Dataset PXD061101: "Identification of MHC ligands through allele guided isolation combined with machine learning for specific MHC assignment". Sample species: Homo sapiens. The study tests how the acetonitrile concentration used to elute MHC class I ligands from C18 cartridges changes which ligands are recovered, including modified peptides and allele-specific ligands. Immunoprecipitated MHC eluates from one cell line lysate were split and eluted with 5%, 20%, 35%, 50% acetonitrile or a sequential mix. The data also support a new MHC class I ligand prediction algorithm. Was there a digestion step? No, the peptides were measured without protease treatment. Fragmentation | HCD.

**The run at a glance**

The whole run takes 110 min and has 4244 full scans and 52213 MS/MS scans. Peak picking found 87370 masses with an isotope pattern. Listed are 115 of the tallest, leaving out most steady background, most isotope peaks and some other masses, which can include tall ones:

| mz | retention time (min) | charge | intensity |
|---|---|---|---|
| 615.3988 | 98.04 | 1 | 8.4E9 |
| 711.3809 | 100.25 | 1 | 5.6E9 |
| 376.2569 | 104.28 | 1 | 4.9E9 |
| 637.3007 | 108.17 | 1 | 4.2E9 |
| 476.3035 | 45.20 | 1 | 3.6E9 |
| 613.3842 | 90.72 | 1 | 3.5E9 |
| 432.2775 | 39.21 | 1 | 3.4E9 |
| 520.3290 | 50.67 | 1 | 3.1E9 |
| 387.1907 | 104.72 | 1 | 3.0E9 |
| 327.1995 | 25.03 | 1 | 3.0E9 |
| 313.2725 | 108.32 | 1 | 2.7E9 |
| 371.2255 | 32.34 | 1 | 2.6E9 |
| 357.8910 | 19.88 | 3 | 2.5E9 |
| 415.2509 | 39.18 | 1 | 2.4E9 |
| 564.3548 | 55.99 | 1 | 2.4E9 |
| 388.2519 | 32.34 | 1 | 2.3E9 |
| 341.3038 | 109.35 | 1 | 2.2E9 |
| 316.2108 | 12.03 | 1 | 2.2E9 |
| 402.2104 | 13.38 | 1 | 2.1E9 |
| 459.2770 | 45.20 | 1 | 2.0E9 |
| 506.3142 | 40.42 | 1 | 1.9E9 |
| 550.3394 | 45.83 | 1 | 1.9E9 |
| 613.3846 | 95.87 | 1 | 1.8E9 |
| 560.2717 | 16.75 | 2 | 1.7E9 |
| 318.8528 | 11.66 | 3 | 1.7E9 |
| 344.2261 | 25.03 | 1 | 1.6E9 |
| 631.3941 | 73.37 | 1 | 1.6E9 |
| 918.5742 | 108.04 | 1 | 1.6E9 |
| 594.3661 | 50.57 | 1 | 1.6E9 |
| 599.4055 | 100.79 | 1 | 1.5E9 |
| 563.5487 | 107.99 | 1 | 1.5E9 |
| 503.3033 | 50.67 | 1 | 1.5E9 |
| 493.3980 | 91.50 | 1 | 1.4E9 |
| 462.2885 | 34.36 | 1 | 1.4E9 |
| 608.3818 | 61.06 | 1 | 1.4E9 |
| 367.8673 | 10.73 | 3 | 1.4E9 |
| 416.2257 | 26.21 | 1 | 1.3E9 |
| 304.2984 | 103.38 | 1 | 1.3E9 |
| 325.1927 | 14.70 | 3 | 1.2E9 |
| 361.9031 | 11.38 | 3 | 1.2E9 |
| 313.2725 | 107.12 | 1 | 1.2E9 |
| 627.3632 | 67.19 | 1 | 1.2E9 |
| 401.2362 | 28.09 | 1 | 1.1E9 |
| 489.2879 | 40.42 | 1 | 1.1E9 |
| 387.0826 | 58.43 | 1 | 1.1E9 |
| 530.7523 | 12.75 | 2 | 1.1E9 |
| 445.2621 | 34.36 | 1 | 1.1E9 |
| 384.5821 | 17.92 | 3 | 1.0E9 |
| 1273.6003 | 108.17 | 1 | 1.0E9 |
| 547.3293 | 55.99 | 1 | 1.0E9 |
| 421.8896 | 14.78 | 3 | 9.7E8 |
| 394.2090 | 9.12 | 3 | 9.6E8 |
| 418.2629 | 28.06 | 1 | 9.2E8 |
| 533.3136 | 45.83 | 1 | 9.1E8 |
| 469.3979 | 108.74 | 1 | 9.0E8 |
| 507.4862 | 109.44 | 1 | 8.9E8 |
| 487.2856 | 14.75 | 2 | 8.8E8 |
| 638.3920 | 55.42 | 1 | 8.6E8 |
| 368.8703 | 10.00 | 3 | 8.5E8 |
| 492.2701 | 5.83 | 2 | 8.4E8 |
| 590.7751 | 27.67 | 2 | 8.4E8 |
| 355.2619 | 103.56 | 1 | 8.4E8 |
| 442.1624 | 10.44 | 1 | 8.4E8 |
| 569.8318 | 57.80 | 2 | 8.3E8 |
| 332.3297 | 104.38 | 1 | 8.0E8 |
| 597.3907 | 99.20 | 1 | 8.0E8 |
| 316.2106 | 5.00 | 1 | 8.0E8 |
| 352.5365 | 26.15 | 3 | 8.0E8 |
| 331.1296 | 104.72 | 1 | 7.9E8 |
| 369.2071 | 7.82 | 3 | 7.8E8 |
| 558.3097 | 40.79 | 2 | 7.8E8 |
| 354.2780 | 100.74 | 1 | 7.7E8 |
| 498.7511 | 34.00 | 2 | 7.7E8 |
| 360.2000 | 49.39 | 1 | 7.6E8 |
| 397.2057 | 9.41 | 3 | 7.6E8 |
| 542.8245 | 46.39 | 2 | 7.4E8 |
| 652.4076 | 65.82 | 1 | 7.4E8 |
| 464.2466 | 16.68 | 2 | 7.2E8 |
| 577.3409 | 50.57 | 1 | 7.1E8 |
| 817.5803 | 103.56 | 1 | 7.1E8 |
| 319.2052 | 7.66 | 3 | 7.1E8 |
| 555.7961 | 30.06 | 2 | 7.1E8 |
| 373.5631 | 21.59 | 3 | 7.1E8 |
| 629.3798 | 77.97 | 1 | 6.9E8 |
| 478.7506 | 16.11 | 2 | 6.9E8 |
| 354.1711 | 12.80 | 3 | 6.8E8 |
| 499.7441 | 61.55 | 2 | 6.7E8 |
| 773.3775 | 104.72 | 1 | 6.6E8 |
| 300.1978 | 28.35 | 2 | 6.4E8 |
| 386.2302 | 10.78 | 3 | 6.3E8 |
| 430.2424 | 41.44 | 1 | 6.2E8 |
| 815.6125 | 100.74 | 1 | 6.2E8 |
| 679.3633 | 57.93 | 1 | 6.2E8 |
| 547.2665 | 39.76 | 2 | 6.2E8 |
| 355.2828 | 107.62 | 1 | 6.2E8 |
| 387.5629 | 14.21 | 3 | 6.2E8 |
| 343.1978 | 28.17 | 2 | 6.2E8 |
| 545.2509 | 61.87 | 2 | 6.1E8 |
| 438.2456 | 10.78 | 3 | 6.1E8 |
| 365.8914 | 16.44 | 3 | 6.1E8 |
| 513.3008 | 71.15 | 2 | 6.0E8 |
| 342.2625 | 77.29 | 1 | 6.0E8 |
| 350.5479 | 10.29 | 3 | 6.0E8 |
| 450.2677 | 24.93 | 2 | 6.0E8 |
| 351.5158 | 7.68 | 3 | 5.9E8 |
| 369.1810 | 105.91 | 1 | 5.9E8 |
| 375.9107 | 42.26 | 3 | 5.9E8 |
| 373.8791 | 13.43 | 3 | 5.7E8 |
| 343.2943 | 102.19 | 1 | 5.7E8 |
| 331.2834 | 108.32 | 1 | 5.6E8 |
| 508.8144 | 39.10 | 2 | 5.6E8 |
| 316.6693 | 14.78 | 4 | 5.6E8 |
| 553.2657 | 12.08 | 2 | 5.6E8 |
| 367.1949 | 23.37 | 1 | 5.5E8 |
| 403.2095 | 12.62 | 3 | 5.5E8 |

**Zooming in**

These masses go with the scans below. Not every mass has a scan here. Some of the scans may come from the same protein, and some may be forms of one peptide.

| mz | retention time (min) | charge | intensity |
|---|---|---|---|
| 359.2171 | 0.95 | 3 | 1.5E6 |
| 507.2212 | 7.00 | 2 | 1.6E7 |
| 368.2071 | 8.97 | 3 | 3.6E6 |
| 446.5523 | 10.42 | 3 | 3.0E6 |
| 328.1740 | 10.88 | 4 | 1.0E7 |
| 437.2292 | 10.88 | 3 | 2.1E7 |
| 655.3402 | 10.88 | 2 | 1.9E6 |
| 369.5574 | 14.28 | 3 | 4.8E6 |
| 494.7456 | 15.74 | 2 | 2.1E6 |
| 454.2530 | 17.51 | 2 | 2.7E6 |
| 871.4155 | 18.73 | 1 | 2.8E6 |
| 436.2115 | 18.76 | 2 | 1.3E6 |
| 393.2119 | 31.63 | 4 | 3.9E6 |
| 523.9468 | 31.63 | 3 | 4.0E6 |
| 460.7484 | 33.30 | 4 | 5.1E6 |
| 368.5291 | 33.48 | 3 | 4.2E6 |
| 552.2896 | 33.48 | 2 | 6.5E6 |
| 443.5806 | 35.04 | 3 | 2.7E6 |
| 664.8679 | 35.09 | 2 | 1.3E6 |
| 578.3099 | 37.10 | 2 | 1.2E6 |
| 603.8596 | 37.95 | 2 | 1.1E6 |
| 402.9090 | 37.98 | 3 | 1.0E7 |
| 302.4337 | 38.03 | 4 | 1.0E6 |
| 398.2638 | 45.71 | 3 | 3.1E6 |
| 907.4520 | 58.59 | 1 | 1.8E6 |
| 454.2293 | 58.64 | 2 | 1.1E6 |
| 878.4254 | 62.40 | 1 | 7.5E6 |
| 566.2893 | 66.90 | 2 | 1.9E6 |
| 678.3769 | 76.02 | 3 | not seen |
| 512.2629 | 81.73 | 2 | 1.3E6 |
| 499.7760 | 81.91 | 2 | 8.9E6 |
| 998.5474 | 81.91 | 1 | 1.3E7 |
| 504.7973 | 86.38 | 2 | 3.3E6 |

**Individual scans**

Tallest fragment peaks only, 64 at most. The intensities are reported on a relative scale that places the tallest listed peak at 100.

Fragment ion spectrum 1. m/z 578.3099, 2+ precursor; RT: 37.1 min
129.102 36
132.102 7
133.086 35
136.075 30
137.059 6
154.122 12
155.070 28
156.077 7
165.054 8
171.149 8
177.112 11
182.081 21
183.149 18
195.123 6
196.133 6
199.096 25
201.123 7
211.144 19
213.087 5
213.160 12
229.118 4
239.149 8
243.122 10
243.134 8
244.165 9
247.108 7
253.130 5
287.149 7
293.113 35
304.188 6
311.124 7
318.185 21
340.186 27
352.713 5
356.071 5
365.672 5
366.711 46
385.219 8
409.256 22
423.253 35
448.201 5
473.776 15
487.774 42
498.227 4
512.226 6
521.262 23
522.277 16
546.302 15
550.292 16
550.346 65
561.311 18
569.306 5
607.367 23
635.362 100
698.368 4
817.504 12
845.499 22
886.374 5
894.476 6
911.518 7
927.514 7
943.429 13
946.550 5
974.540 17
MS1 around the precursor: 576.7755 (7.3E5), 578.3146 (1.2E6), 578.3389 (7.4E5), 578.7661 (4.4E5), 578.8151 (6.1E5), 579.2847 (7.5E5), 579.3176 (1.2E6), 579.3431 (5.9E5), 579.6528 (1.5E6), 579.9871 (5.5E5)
Peak assignments: y1 +Y = 182.081, y2 +E = 311.124, y4 +PL = 521.262, b2 +VE = 229.118, b3 +R = 385.219, b4 +H = 522.277, b5 +L = 635.362, b5^2 = 318.185, b6^2 +P = 366.711, b7 +L = 845.499, b7^2 = 423.253, b8 +E = 974.540, b8^2 = 487.774, y2-18 = 293.113, b4-17^2 = 253.130, a2 = 201.123, a5 = 607.367, a7 = 817.504, a8 = 946.550, p-18^2 = 569.306, int(LP-28) = 183.149, int(LP) = 211.144, int(LE) = 243.134, int(PLE) = 340.186, imm(Y) = 136.075
Best hit: VERHLPLEY
Conf.: very high, 99%

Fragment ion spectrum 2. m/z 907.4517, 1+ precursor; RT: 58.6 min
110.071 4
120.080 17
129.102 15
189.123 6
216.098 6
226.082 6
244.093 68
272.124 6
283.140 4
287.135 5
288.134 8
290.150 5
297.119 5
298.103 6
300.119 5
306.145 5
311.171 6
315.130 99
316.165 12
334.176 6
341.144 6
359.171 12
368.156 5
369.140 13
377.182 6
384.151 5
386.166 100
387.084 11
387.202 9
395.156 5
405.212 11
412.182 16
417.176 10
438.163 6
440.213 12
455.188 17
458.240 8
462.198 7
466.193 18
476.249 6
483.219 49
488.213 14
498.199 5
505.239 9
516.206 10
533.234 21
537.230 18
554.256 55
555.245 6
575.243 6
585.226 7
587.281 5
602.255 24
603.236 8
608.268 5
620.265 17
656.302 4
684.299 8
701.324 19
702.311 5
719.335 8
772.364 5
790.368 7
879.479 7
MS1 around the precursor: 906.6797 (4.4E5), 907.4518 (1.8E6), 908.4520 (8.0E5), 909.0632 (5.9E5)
Peak assignments: y2 +AV = 189.123, b2 +NE = 244.093, b3 +A = 315.130, b4 +A = 386.166, b5 +F = 533.234, b6 +S = 620.265, b7 +V = 719.335, b8 +A = 790.368, b4-18 = 368.156, b4-17 = 369.140, b5-17 = 516.206, b6-18 = 602.255, b6-17 = 603.236, b7-18 = 701.324, b7-17 = 702.311, b8-18 = 772.364, a2 = 216.098, a3 = 287.135, a5 = 505.239, int(EAA) = 272.124, int(AFS-18) = 288.134, int(AAF) = 290.150, int(AFS) = 306.145, int(FSV-18) = 316.165, int(FSV) = 334.176, int(AAFS) = 377.182, int(AFSV) = 405.212, imm(F) = 120.080
Best hit: NEAAFSVAV
Conf.: very high, 99%

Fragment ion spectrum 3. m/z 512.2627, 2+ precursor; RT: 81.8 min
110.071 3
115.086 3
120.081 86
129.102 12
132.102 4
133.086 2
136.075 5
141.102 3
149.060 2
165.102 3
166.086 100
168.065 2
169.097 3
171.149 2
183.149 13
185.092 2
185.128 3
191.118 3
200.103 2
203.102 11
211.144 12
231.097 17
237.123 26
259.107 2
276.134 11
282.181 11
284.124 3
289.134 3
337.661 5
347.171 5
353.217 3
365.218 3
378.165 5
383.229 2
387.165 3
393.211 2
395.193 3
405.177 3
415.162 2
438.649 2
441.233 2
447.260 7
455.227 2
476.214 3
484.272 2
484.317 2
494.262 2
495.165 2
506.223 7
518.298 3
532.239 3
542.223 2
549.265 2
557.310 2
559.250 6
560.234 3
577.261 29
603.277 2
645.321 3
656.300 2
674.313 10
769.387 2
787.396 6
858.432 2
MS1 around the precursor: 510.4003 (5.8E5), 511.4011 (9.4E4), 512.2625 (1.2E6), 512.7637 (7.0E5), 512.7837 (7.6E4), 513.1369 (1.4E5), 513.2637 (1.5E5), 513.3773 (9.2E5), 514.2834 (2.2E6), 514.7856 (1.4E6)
Peak assignments: y1 +F = 166.086, y2 +A = 237.123, y4 +PL = 447.260, y5 +A = 518.298, b2 +TE = 231.097, b3 +F = 378.165, b4 +Q = 506.223, b5 +A = 577.261, b6 +P = 674.313, b7 +L = 787.396, b8 +A = 858.432, b5-18 = 559.250, b5-17 = 560.234, b6-18 = 656.300, b7-18 = 769.387, a2 = 203.102, a5 = 549.265, int(AP-28) = 141.102, int(AP) = 169.097, int(PL-28) = 183.149, int(LA) = 185.128, int(QA) = 200.103, int(PL) = 211.144, int(FQ) = 276.134, int(APL) = 282.181, int(FQA) = 347.171, int(APLA) = 353.217, int(EFQ-18) = 387.165, int(EFQ) = 405.177, int(EFQA) = 476.214, imm(F) = 120.081
Best hit: TEFQAPLAF
Conf.: very high, 99%

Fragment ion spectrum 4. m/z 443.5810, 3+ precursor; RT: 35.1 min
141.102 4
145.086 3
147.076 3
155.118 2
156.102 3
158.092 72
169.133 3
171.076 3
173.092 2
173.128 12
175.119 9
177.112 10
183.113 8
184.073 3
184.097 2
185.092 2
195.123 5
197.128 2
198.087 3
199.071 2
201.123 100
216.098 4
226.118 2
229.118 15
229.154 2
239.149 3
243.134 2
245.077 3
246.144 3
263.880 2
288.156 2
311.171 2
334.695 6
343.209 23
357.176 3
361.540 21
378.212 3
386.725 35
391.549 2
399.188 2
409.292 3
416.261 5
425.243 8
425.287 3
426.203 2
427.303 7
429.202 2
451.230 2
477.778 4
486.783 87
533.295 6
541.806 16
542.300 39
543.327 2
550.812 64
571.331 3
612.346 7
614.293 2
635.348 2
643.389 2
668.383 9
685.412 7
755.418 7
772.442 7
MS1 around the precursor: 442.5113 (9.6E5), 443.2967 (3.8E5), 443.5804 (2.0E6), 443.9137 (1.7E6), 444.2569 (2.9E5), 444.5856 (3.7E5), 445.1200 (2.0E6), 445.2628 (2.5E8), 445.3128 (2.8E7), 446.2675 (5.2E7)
Peak assignments: y1 +R = 175.119, y6 = 685.412, y6^2 = 343.209, y7 +S = 772.442, y7^2 = 386.725, y9^2 +SI = 486.783, y10^2 +Q = 550.812, b2 +DL = 229.118, b3 +Q = 357.176, y1-17 = 158.092, y5-17 = 571.331, y6-17 = 668.383, y6-17^2 = 334.695, y7-17 = 755.418, y7-17^2 = 378.212, y9-18^2 = 477.778, y10-18^2 = 541.806, y10-17^2 = 542.300, a2 = 201.123, int(SP) = 185.092, int(QS-18) = 198.087, int(QS) = 216.098, int(SIS) = 288.156
Best hit: DLQSISPGSRLR
Conf.: high, 90%

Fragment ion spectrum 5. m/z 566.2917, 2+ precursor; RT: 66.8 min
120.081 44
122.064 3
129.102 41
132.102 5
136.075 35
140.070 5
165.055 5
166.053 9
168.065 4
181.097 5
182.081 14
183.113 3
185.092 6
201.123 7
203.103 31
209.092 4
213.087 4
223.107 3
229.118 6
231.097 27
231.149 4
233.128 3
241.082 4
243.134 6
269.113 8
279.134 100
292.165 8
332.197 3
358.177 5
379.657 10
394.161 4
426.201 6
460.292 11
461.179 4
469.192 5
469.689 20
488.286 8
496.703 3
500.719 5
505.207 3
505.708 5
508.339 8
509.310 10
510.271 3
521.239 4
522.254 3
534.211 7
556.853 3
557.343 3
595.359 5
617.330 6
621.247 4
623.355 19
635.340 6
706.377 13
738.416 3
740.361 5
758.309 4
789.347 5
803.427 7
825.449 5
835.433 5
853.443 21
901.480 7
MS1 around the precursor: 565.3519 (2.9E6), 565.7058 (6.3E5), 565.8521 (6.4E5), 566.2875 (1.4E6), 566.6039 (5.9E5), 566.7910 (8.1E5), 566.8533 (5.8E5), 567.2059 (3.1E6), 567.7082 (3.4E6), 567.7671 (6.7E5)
Peak assignments: y1 +Y = 182.081, y2 +P = 279.134, y3 +F = 426.201, y6 +KIA = 738.416, y7 +Y = 901.480, b2 +TE = 231.097, b3 +Y = 394.161, b4 +K = 522.254, b5 +I = 635.340, b6 +A = 706.377, b7 +F = 853.443, b2-18 = 213.087, b5-18 = 617.330, b7-18 = 835.433, a2 = 203.103, a7 = 825.449, int(YK) = 292.165, int(IAF) = 332.197, int(KIAF) = 460.292, imm(F) = 120.081, imm(Y) = 136.075
Best hit: TEYKIAFPY
Conf.: very high, 99%

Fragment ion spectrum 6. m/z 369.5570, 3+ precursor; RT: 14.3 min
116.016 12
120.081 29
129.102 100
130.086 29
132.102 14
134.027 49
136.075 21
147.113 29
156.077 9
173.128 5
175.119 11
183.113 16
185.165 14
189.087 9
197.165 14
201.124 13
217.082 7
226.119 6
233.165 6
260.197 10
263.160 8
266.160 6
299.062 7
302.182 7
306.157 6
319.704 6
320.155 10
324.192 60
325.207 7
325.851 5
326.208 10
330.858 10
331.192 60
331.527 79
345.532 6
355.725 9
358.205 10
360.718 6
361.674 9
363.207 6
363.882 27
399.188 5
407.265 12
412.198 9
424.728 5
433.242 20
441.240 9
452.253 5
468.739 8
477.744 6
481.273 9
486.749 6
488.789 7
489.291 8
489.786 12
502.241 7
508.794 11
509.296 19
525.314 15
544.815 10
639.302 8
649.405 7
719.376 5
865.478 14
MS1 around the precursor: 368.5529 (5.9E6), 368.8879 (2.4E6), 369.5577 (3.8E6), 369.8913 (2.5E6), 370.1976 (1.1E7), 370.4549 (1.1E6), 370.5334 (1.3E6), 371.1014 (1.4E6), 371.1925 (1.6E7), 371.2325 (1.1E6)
Peak assignments: y1 +K = 147.113, y2 +L = 260.197, y3 +F = 407.265, y5 +NK = 649.405, y5^2 = 325.207, y7 +SE = 865.478, y7^2 = 433.242, y8^2 +I = 489.786, y1-18 = 129.102, y1-17 = 130.086, y7-17^2 = 424.728, y8-17^2 = 481.273, b4-17 = 441.240, p-17^3 = 363.882, imm(F) = 120.081
Best hit: KISENKFLK
Conf.: very high, 99%

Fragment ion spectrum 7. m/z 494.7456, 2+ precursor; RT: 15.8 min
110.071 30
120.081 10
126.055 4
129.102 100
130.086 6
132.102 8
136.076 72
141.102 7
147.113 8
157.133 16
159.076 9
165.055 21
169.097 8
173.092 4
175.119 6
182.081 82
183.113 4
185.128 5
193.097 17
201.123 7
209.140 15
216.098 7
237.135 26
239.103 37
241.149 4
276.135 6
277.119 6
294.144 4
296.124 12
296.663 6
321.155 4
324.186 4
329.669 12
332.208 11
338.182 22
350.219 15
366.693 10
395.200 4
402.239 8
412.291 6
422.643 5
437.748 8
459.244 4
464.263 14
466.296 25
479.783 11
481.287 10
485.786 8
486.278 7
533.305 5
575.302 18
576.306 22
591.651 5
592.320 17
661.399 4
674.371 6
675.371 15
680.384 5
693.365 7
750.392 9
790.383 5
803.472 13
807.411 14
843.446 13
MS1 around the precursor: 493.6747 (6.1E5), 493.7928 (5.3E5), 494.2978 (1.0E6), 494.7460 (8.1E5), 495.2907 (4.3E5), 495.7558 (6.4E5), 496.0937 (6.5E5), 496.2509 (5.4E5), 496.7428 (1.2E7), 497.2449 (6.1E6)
Peak assignments: y1 +Y = 182.081, y2 +G = 239.103, y3 +G = 296.124, b2 +HV = 237.135, b3 +I = 350.219, b4 +N = 464.263, b5 +Q = 592.320, b5^2 = 296.663, b6 +T = 693.365, b7 +G = 750.392, b8 +G = 807.411, b3-18 = 332.208, b6-18^2 = 338.182, b7-18^2 = 366.693, b8-17 = 790.383, b8-18^2 = 395.200, a2 = 209.140, int(TG) = 159.076, int(TGG) = 216.098, imm(H) = 110.071, imm(Y) = 136.076
Best hit: HVINQTGGY
Conf.: very high, 99%

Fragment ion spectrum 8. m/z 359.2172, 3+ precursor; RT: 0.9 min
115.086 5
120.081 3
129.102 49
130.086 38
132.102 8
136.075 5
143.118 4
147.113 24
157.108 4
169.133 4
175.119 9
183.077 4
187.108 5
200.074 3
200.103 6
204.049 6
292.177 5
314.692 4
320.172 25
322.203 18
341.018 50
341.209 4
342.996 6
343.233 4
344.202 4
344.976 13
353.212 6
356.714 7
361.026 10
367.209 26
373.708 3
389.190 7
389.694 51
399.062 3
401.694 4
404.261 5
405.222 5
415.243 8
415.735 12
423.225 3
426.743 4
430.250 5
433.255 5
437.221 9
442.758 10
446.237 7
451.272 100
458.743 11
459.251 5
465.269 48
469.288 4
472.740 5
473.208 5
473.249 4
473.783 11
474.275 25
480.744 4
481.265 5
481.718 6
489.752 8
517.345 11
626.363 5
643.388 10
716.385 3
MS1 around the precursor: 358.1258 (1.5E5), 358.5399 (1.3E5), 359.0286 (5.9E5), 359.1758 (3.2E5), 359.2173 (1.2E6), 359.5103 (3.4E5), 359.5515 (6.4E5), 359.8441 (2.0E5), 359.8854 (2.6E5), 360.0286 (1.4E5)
Peak assignments: y1 +K = 147.113, y3 +PV = 343.233, y6 +GSR = 643.388, b2 +RY = 320.172, b3 +L = 433.255, b6^2 +GSR = 367.209, b7^2 +P = 415.735, b8^2 +V = 465.269, y1-18 = 129.102, y1-17 = 130.086, y6-17 = 626.363, b3-18 = 415.243, b4-17 = 473.249, b6-17 = 716.385, a2 = 292.177, p-18^3 = 353.212, imm(Y) = 136.075
Best hit: RYLGSRPVK
Conf.: very high, 99%

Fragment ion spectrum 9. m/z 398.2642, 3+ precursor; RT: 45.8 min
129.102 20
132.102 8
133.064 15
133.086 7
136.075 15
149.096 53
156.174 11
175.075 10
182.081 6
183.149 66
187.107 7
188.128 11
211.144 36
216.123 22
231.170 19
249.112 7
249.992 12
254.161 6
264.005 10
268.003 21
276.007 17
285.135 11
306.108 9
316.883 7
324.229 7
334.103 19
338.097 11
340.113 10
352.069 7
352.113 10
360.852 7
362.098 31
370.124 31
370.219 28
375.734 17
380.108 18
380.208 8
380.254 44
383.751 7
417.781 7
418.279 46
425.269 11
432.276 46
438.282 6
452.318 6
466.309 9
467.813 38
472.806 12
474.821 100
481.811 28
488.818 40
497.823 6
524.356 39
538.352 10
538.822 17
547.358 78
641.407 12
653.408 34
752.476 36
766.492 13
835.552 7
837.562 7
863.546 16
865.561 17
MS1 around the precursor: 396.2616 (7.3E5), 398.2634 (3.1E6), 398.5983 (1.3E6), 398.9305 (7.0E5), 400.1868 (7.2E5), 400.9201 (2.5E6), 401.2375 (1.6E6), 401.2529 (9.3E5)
Peak assignments: y2 +IV = 231.170, y10^2 = 547.358, b4 = 466.309, b7 +ASK = 752.476, b8^2 +P = 425.269, b9^2 +I = 481.811, b10^2 +I = 538.352, b9-18^2 = 472.806
Best hit: VPRIASKPIIV
Conf.: high, 95%

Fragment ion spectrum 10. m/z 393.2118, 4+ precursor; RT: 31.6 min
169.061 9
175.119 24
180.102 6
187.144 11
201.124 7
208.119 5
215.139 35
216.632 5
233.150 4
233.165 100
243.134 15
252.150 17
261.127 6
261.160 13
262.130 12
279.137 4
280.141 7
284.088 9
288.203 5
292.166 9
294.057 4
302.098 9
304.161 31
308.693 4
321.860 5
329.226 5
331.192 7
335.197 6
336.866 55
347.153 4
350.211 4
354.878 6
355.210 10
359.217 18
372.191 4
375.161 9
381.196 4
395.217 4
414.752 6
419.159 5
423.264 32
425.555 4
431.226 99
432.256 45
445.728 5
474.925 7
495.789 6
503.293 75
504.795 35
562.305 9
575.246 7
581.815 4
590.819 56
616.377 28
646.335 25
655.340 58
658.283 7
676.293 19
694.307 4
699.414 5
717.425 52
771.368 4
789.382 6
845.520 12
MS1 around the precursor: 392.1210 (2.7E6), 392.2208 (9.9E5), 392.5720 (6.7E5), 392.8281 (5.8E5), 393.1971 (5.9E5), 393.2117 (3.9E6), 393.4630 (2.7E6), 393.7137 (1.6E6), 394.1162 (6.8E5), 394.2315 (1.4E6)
Peak assignments: y1 +R = 175.119, y2 +E = 304.161, y3 +K = 432.256, y3^2 = 216.632, y4 +A = 503.293, y4^2 = 252.150, y5 +I = 616.377, y5^2 = 308.693, y6 +T = 717.425, y6^2 = 359.217, y7 +K = 845.520, y7^2 = 423.264, y8^2 +Y = 504.795, y8^3 = 336.866, y9^2 +D = 562.305, y10^2 +G = 590.819, y11^2 +E = 655.340, y12^3 +I = 474.925, b2 +FI = 261.160, y3-17^2 = 208.119, y6-18 = 699.414, y6-18^2 = 350.211, y7-17^2 = 414.752, y8-18^2 = 495.789, y10-18^2 = 581.815, y11-18^2 = 646.335, b3-18 = 372.191, a2 = 233.165, int(TI-28) = 187.144, int(TI) = 215.139, int(IE) = 243.134, int(EGD-18) = 284.088, int(YK) = 292.166, int(EGD) = 302.098
Best hit: FIEGDYKTIAKER
Conf.: very high, 99%

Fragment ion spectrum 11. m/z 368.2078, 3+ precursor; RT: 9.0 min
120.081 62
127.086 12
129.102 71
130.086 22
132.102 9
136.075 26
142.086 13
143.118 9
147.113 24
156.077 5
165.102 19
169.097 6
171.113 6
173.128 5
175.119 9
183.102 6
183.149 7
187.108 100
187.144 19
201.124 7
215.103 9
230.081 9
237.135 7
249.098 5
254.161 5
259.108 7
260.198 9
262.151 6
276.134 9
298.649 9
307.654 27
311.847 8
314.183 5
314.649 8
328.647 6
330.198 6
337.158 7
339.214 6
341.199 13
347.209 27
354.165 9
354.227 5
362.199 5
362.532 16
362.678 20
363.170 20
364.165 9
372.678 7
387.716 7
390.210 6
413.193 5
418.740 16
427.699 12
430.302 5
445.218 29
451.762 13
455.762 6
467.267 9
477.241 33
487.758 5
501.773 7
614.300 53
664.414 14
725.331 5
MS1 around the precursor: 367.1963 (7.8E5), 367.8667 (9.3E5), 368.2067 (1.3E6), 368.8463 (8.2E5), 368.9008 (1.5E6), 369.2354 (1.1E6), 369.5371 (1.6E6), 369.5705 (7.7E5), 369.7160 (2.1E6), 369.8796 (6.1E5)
Peak assignments: y1 +K = 147.113, y2 +L = 260.198, y4 +AV = 430.302, y6 +PH = 664.414, y8^2 +YM[Oxidation] = 487.758, b5^2 = 337.158, b6^2 +A = 372.678, y1-18 = 129.102, y1-17 = 130.086, y8-64^2 = 455.762, b5-17^2 = 328.647, b6-17^2 = 364.165, p-18^3 = 362.199, p-17^3 = 362.532, imm(Y) = 136.075
Best hit: KYM[Oxidation]PHAVLK
Conf.: very high, 99%

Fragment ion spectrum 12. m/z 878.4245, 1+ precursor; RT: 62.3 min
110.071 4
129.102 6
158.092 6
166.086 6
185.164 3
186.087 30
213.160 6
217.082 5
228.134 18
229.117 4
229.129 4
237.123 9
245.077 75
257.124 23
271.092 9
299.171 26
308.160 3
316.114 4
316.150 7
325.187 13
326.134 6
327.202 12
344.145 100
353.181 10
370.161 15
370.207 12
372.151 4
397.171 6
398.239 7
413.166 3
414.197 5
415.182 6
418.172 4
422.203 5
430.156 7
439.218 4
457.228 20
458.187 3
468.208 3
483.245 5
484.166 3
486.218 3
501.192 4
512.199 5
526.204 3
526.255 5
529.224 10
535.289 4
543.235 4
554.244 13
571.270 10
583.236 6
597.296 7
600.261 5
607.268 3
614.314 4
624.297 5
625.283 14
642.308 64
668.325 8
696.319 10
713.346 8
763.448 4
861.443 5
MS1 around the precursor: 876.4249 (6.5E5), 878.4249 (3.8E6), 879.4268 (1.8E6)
Peak assignments: y1 +F = 166.086, y2 +A = 237.123, y3 +A = 308.160, y4 +N = 422.203, y5 +L = 535.289, b2 +DE = 245.077, b3 +V = 344.145, b4 +L = 457.228, b5 +N = 571.270, b6 +A = 642.308, b7 +A = 713.346, b4-18 = 439.218, b5-17 = 554.244, b6-18 = 624.297, b6-17 = 625.283, b7-17 = 696.319, a2 = 217.082, a3 = 316.150, a6 = 614.314, int(NA-28) = 158.092, int(VL-28) = 185.164, int(NA) = 186.087, int(VL) = 213.160, int(LN) = 228.134, int(EV) = 229.117, int(NAA) = 257.124, int(LNA) = 299.171, int(VLN) = 327.202, int(LNAA) = 370.207, int(VLNA) = 398.239
Best hit: DEVLNAAF
Conf.: very high, 99%

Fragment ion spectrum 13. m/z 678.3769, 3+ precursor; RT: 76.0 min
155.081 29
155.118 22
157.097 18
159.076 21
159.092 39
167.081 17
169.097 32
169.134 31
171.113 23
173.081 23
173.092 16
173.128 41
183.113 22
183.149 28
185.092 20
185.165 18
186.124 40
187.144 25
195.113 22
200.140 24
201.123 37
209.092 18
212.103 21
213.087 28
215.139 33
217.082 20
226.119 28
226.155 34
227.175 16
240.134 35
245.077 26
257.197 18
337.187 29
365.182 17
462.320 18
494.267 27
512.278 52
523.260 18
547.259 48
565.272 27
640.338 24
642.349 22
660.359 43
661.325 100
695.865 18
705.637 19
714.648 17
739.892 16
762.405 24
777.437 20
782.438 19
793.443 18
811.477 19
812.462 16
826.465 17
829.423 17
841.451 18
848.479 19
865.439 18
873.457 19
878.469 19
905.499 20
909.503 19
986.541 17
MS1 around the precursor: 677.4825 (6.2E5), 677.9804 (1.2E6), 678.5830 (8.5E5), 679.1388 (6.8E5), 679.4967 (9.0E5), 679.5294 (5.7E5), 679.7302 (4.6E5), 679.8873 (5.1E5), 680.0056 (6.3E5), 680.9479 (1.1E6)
Peak assignments: no ion series assigned
Best hit: no peptide assigned

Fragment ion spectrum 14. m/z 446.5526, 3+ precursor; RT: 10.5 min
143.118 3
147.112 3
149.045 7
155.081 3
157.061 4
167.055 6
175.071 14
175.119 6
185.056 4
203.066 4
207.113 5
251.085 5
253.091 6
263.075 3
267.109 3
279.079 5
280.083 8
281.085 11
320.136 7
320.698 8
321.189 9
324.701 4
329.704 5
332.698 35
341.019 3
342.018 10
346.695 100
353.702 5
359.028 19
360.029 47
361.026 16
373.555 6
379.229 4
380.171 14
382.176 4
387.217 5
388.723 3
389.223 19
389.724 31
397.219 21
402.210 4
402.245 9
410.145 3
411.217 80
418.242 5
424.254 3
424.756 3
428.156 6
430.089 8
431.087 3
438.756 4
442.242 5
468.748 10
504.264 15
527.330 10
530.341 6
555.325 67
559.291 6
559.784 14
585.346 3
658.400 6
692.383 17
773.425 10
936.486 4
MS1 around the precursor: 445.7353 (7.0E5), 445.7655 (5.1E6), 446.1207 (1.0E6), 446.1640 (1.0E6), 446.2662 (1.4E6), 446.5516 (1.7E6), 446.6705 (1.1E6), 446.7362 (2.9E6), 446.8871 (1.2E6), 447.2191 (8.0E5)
Peak assignments: y1 +R = 175.119, y3 +NI = 402.245, y4 +K = 530.341, y5 +Q = 658.400, y5^2 = 329.704, y6 +D = 773.425, y6^2 = 387.217, y7 +Y = 936.486, y7^2 = 468.748, y8^2 +A = 504.264, y5-17^2 = 321.189
Best hit: NESAYDQKNIR
Conf.: high, 90%

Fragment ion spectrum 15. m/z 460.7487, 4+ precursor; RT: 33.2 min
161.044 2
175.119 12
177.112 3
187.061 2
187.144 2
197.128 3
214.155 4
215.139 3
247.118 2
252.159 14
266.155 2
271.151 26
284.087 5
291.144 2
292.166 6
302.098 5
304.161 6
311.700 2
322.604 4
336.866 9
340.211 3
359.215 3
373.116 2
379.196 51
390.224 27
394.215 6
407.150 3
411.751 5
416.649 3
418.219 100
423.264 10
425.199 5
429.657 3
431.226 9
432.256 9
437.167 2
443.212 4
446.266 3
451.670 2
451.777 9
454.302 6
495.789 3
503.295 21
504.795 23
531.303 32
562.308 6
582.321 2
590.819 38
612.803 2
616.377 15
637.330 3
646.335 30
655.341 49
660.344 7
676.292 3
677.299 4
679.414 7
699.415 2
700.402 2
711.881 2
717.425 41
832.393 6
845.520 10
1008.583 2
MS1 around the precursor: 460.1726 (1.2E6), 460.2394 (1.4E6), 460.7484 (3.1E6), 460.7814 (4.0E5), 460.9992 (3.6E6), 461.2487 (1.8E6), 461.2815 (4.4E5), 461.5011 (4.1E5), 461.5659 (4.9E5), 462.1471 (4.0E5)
Compared with scan 10, this peptide measures about 270.15 Da heavier. Shared peaks include that scan's y6^2, y7, y7^2, y8^2, y8^3, y9^2, y10^2 and y11^2. Shifted by that mass: that scan's b2 to 531.303 (b4 here).
Peak assignments: y1 +R = 175.119, y2 +E = 304.161, y3 +K = 432.256, y4 +A = 503.295, y5 +I = 616.377, y6 +T = 717.425, y6^2 = 359.215, y7 +K = 845.520, y7^2 = 423.264, y8 +Y = 1008.583, y8^2 = 504.795, y8^3 = 336.866, y9^2 +D = 562.308, y10^2 +G = 590.819, y10^3 = 394.215, y11^2 +E = 655.341, y12^2 +I = 711.881, b2 +RN = 271.151, b3 +F = 418.219, b4 +I = 531.303, b4^2 = 266.155, b5 +E = 660.344, b7 +GD = 832.393, b10^2 +YKT = 612.803, y6-18 = 699.415, y6-17 = 700.402, y8-18^2 = 495.789, y11-18^2 = 646.335, a3 = 390.224, int(TI-28) = 187.144, int(TI-18) = 197.128, int(TI) = 215.139, int(EGD-18) = 284.087, int(YK) = 292.166, int(EGD) = 302.098
Best hit: RNFIEGDYKTIAKER
Conf.: very high, 99%

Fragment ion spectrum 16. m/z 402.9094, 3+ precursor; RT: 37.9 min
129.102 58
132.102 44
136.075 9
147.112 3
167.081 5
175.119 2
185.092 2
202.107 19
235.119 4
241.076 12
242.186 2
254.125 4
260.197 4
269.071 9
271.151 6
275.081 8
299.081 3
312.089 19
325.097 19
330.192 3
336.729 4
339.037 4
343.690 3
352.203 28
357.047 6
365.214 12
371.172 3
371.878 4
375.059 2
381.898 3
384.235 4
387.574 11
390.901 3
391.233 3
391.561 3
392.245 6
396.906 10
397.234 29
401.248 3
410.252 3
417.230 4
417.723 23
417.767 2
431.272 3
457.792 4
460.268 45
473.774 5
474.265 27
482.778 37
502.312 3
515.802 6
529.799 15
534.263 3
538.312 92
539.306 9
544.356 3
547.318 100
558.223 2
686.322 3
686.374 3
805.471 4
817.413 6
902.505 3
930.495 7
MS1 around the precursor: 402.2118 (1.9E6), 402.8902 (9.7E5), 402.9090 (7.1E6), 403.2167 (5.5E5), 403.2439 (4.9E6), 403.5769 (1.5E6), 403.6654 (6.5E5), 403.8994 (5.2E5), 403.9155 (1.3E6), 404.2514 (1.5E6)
Peak assignments: y1 +L = 132.102, y2 +K = 260.197, b2 +NR = 271.151, b3 +I = 384.235, b5^2 +YR = 352.203, b6^2 +M = 417.723, b7^2 +I = 474.265, b8^2 +K = 538.312, y2-18 = 242.186, b2-17 = 254.125, b5-17 = 686.374, b5-17^2 = 343.690, b6-17 = 817.413, b7-17 = 930.495, b8-17^2 = 529.799, p-18^3 = 396.906, p-17^3 = 397.234, imm(Y) = 136.075
Best hit: NRIYRMIKL
Conf.: very high, 99%

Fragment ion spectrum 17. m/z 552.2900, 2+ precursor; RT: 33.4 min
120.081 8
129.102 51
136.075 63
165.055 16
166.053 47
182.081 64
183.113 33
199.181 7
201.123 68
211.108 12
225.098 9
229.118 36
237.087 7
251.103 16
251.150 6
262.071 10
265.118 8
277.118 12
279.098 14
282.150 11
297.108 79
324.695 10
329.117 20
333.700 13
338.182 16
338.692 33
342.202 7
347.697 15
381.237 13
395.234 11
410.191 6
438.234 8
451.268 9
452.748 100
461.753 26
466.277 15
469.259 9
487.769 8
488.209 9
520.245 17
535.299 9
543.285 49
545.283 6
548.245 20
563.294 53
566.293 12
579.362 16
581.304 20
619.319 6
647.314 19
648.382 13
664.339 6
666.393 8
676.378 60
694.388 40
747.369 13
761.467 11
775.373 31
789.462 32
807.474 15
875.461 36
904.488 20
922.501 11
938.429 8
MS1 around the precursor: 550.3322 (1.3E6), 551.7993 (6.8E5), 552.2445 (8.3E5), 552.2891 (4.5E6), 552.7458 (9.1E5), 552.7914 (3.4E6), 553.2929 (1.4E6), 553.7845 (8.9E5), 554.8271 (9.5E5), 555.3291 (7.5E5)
Peak assignments: y1 +Y = 182.081, y2 +D = 297.108, y3 +L = 410.191, y6 +SHL = 747.369, y7 +K = 875.461, y7^2 = 438.234, y8^2 +V = 487.769, b2 +EV = 229.118, b5 +KSH = 581.304, b6 +L = 694.388, b6^2 = 347.697, b7 +L = 807.474, b8 +D = 922.501, b8^2 = 461.753, y2-18 = 279.098, b2-18 = 211.108, b5-18 = 563.294, b5-18^2 = 282.150, b6-18 = 676.378, b6-18^2 = 338.692, b7-18 = 789.462, b7-18^2 = 395.234, b8-18 = 904.488, b8-18^2 = 452.748, a2 = 201.123, a6 = 666.393, p-18^2 = 543.285, int(SH) = 225.098, int(HL) = 251.150, int(SHL) = 338.182, int(LLD) = 342.202, int(SHLL) = 451.268, int(KSHL) = 466.277, imm(Y) = 136.075
Best hit: EVKSHLLDY
Conf.: very high, 99%

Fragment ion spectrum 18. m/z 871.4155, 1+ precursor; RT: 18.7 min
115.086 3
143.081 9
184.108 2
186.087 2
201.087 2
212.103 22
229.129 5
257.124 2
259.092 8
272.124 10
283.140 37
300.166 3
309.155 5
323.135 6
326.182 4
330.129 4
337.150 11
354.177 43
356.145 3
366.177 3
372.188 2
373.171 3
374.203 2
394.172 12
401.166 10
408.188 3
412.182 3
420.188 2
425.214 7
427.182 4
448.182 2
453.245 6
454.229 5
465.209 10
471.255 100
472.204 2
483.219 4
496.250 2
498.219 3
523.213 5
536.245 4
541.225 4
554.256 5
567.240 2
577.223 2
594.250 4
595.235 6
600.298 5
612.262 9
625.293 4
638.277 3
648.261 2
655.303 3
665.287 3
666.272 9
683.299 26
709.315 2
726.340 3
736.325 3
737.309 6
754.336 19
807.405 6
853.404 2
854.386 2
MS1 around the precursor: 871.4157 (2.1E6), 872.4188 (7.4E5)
Peak assignments: y4 = 374.203, y5 +P = 471.255, y6 +E = 600.298, b2 +AA = 143.081, b3 +E = 272.124, b4 +E = 401.166, b5 +P = 498.219, b6 +N = 612.262, b7 +A = 683.299, b8 +A = 754.336, y5-17 = 454.229, b6-18 = 594.250, b6-17 = 595.235, b7-18 = 665.287, b7-17 = 666.272, b8-18 = 736.325, b8-17 = 737.309, a2 = 115.086, a4 = 373.171, a7 = 655.303, a8 = 726.340, p-18 = 853.404, p-17 = 854.386, int(PN-28) = 184.108, int(NA) = 186.087, int(AE) = 201.087, int(PN) = 212.103, int(NAA) = 257.124, int(EE) = 259.092, int(PNA) = 283.140, int(AEE) = 330.129, int(PNAA) = 354.177, int(EEP) = 356.145, int(EPNA) = 412.182, int(AEEP) = 427.182
Best hit: AAEEPNAAV
Conf.: very high, 99%

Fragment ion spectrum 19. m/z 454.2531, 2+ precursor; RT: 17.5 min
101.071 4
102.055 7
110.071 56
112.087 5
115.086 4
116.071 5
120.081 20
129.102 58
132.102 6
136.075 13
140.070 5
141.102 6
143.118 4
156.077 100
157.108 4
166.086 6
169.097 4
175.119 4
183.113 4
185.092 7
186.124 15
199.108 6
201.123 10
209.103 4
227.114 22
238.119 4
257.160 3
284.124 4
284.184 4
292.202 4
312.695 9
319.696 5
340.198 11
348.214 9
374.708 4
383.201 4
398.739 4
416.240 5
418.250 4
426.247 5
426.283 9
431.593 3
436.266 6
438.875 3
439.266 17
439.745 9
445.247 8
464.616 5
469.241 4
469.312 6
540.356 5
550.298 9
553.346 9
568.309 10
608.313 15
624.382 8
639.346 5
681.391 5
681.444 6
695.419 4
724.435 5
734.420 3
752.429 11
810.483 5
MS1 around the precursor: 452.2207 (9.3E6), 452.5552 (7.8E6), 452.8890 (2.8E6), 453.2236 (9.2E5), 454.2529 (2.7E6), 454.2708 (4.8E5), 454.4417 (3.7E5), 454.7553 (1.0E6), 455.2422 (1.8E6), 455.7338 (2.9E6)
Peak assignments: y1 +H = 156.077, y2 +A = 227.114, y3 +L = 340.198, y4 +V = 439.266, y5^2 +K = 284.184, y6 +G = 624.382, y6^2 = 312.695, y7 +A = 695.419, y7^2 = 348.214, y8^2 +T = 398.739, b3 +[Gln->pyro-Glu]-QTA = 284.124, b5 +GK = 469.241, b6 +V = 568.309, b7 +L = 681.391, b8 +A = 752.429, y2-18 = 209.103, b6-18 = 550.298, b8-18 = 734.420, a2 = 185.092, a8 = 724.435, p-18^2 = 445.247, int(GK) = 186.124, int(AGK) = 257.160, imm(Q) = 101.071, imm(H) = 110.071
Best hit: [Gln->pyro-Glu]-QTAGKVLAH
Conf.: very high, 99%

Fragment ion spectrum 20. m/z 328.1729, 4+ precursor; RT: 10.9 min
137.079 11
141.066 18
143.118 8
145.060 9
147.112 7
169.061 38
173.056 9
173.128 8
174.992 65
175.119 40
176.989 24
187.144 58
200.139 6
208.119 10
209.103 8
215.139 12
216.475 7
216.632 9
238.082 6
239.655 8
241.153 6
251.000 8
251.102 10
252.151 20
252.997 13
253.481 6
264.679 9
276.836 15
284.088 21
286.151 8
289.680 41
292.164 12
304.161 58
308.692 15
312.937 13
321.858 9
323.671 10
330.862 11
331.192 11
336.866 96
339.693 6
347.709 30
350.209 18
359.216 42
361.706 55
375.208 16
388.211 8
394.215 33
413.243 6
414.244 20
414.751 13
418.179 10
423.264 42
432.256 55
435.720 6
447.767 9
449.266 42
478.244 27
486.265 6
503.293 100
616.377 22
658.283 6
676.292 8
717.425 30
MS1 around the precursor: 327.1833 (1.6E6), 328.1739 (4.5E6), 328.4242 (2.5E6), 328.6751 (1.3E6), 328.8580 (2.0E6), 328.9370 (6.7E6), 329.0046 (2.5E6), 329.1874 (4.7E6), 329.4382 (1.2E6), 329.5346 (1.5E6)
Relative to scan 10, this peptide measures about 260.16 Da lighter. Recurring here: that scan's y4, y4^2, y5, y5^2, y6, y6^2, y7^2 and y8^3.
Peak assignments: y1 +R = 175.119, y2 +E = 304.161, y3 +K = 432.256, y3^2 = 216.632, y4 +A = 503.293, y4^2 = 252.151, y5 +I = 616.377, y5^2 = 308.692, y6 +T = 717.425, y6^2 = 359.216, y7^2 +K = 423.264, y8^3 +Y = 336.866, y9^3 +D = 375.208, y10^3 +G = 394.215, y2-18 = 286.151, y3-18 = 414.244, y3-17^2 = 208.119, y4-17 = 486.265, y6-18^2 = 350.209, y7-17^2 = 414.751, b2-18 = 169.061, b3-18 = 284.088, b6-18 = 676.292, p-18^4 = 323.671, int(GD-28) = 145.060, int(GD) = 173.056, int(TI-28) = 187.144, int(AK) = 200.139, int(TI) = 215.139, int(YK) = 292.164
Best hit: EGDYKTIAKER
Conf.: very high, 99%

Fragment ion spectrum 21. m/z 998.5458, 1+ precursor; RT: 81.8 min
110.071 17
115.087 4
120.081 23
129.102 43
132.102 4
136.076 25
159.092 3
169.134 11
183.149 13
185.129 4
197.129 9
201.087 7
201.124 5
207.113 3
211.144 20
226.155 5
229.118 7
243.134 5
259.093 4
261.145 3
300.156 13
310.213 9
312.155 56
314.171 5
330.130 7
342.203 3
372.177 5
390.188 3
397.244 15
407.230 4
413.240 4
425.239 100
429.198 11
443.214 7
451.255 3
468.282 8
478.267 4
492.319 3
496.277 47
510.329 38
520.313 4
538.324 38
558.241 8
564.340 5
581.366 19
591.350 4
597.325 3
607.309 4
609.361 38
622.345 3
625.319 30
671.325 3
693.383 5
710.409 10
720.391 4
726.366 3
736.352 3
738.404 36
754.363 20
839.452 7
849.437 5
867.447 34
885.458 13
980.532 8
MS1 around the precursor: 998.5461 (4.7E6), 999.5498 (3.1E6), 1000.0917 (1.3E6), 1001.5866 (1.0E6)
Peak assignments: y1 +L = 132.102, y2 +E = 261.145, y3 +E = 390.188, y8 = 885.458, b2 +LP = 211.144, b3 +V = 310.213, b4 +D = 425.239, b5 +L = 538.324, b6 +A = 609.361, b7 +E = 738.404, b8 +E = 867.447, y2-18 = 243.134, y3-18 = 372.177, y4-18 = 443.214, y6-18 = 671.325, b4-18 = 407.230, b5-18 = 520.313, b6-18 = 591.350, b7-18 = 720.391, b8-18 = 849.437, a2 = 183.149, a4 = 397.244, a5 = 510.329, a6 = 581.366, a7 = 710.409, a8 = 839.452, p-18 = 980.532, int(PV-28) = 169.134, int(LA) = 185.129, int(PV) = 197.129, int(AE) = 201.087, int(DL-28) = 201.124, int(DL) = 229.118, int(EE) = 259.093, int(DLA) = 300.156, int(PVD) = 312.155, int(LAE) = 314.171, int(AEE) = 330.130, int(DLAE) = 429.198, int(PVDLA) = 496.277, int(PVDLAE) = 625.319
Best hit: LPVDLAEEL
Conf.: high, 90%

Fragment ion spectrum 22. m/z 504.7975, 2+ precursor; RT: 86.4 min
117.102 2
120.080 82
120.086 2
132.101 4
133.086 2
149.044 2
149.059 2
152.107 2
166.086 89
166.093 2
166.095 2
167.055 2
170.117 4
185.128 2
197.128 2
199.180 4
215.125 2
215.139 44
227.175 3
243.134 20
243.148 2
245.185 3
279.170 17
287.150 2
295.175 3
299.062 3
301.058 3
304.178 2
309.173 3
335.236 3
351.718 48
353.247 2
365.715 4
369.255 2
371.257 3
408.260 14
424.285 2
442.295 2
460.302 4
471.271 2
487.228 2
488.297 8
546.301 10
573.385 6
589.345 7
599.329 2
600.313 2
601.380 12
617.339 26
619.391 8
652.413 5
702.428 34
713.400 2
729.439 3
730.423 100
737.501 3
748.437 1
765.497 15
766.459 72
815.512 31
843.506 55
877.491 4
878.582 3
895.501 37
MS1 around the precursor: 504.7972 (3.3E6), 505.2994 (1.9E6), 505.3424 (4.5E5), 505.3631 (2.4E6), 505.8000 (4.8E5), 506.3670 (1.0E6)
Peak assignments: y1 +F = 166.086, y2 +L = 279.170, y5 +RAL = 619.391, y6 +F = 766.459, y7 +E = 895.501, b2 +LE = 243.134, b4 +FR = 546.301, b5 +A = 617.339, b5^2 = 309.173, b6 +L = 730.423, b6^2 = 365.715, b7 +L = 843.506, y7-18 = 877.491, b5-18 = 599.329, b5-17 = 600.313, b6-17 = 713.400, a2 = 215.139, a5 = 589.345, a6 = 702.428, a7 = 815.512, int(AL) = 185.128, int(LL-28) = 199.180, int(LL) = 227.175, int(FR) = 304.178, int(FRAL) = 488.297, imm(F) = 120.080
Best hit: LEFRALLF
Conf.: very high, 99%

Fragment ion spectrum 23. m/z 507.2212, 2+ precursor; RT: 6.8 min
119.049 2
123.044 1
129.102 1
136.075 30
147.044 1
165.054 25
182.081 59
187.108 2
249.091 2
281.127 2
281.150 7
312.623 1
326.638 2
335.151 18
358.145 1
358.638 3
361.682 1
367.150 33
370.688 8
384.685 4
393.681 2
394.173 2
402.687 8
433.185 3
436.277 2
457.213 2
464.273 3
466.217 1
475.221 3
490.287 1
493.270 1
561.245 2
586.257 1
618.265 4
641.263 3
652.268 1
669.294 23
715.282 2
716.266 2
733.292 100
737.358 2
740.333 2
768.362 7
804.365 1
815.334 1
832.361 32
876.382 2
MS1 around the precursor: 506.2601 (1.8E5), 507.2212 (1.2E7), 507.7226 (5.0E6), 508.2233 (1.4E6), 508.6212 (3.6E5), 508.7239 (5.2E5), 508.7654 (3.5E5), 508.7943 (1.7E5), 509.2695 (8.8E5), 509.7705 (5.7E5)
Peak assignments: y1 +Y = 182.081, y2 +V = 281.150, y6 = 737.358, b3 +M[Oxidation]ER = 433.185, b4 +Q = 561.245, b4^2 = 281.127, b5 +G = 618.265, b6 +D = 733.292, b6^2 = 367.150, b7 +V = 832.361, b6-64 = 669.294, b6-18 = 715.282, b6-17 = 716.266, b6-18^2 = 358.145, b6-17^2 = 358.638, b7-64 = 768.362, b7-17 = 815.334, a2 = 249.091, a7 = 804.365, p-64^2 = 475.221, int(RQGD) = 457.213, imm(Y) = 136.075
Best hit: M[Oxidation]ERQGDVY
Conf.: very high, 99%

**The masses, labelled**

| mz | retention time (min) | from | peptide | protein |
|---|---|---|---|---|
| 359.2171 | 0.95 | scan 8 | RYLGSRPVK | SF3B3 |
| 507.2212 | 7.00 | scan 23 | M[Oxidation]ERQGDVY | ADAR |
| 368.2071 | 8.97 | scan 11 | KYM[Oxidation]PHAVLK | PRPF8 |
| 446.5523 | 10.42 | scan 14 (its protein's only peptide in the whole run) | NESAYDQKNIR | TFDP1 (rests on one peptide) |
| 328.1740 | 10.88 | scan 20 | EGDYKTIAKER | SH3GLB1 |
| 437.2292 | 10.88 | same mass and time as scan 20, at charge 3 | EGDYKTIAKER | SH3GLB1 |
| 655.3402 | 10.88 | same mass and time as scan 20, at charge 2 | EGDYKTIAKER | SH3GLB1 |
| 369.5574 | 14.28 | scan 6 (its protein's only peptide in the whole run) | KISENKFLK | MTPAP (rests on one peptide) |
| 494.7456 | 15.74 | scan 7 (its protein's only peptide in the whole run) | HVINQTGGY | PBX3 (rests on one peptide) |
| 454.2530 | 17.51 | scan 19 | [Gln->pyro-Glu]-QTAGKVLAH | ESRRA |
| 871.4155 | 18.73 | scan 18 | AAEEPNAAV | HSP90AB1 |
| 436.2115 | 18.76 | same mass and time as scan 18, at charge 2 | AAEEPNAAV | HSP90AB1 |
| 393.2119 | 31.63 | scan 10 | FIEGDYKTIAKER | SH3GLB1 |
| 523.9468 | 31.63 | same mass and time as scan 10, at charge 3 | FIEGDYKTIAKER | SH3GLB1 |
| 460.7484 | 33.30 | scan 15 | RNFIEGDYKTIAKER | SH3GLB1 |
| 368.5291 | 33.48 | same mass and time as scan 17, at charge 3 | EVKSHLLDY | TRIP13 |
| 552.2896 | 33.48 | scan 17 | EVKSHLLDY | TRIP13 |
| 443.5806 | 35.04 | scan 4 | DLQSISPGSRLR | TRAF1 |
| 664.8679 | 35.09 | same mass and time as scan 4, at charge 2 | DLQSISPGSRLR | TRAF1 |
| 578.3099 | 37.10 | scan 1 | VERHLPLEY | CENPT |
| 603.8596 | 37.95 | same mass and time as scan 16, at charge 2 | NRIYRMIKL | HSP90AB1 (or a close relative) |
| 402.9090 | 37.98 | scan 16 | NRIYRMIKL | HSP90AB1 (or a close relative) |
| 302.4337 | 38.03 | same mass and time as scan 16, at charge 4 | NRIYRMIKL | HSP90AB1 (or a close relative) |
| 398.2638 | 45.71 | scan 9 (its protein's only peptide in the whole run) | VPRIASKPIIV | MTMR6 (rests on one peptide) |
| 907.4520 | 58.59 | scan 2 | NEAAFSVAV | SF3B3 |
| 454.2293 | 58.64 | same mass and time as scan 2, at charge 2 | NEAAFSVAV | SF3B3 |
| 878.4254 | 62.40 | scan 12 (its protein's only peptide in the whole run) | DEVLNAAF | LONP2 (rests on one peptide) |
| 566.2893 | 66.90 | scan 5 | TEYKIAFPY | PRPF8 |
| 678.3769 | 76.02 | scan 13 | unlabelled | - |
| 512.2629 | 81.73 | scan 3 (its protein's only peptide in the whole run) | TEFQAPLAF | CCDC15 (rests on one peptide) |
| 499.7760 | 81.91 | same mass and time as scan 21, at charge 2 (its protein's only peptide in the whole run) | LPVDLAEEL | CDKN2A (rests on one peptide) |
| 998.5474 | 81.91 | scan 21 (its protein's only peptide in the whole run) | LPVDLAEEL | CDKN2A (rests on one peptide) |
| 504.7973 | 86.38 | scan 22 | LEFRALLF | HSP90AB1 (or a close relative) |

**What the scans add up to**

- Scans 2 and 8: 2 peptides of Splicing factor 3B subunit 3 (SF3B3, Q15393). These scans cover residues 692-700 and 885-893 of its 1217 residues.
- Scans 5 and 11: 2 peptides of Pre-mRNA-processing-splicing factor 8 (PRPF8, Q6P2Q9). These scans cover residues 93-101 and 310-318 of its 2335 residues.
- Scans 10, 15 and 20: 3 peptides of Endophilin-B1 (SH3GLB1, Q9Y371). These scans cover residues 148-162 of its 365 residues.
- Scans 16, 18 and 22: 3 peptides of Heat shock protein HSP 90-beta (HSP90AB1, P08238). These scans cover residues 327-334, 678-686 and 696-704 of its 724 residues. 2 of the peptides could also come from a close relative.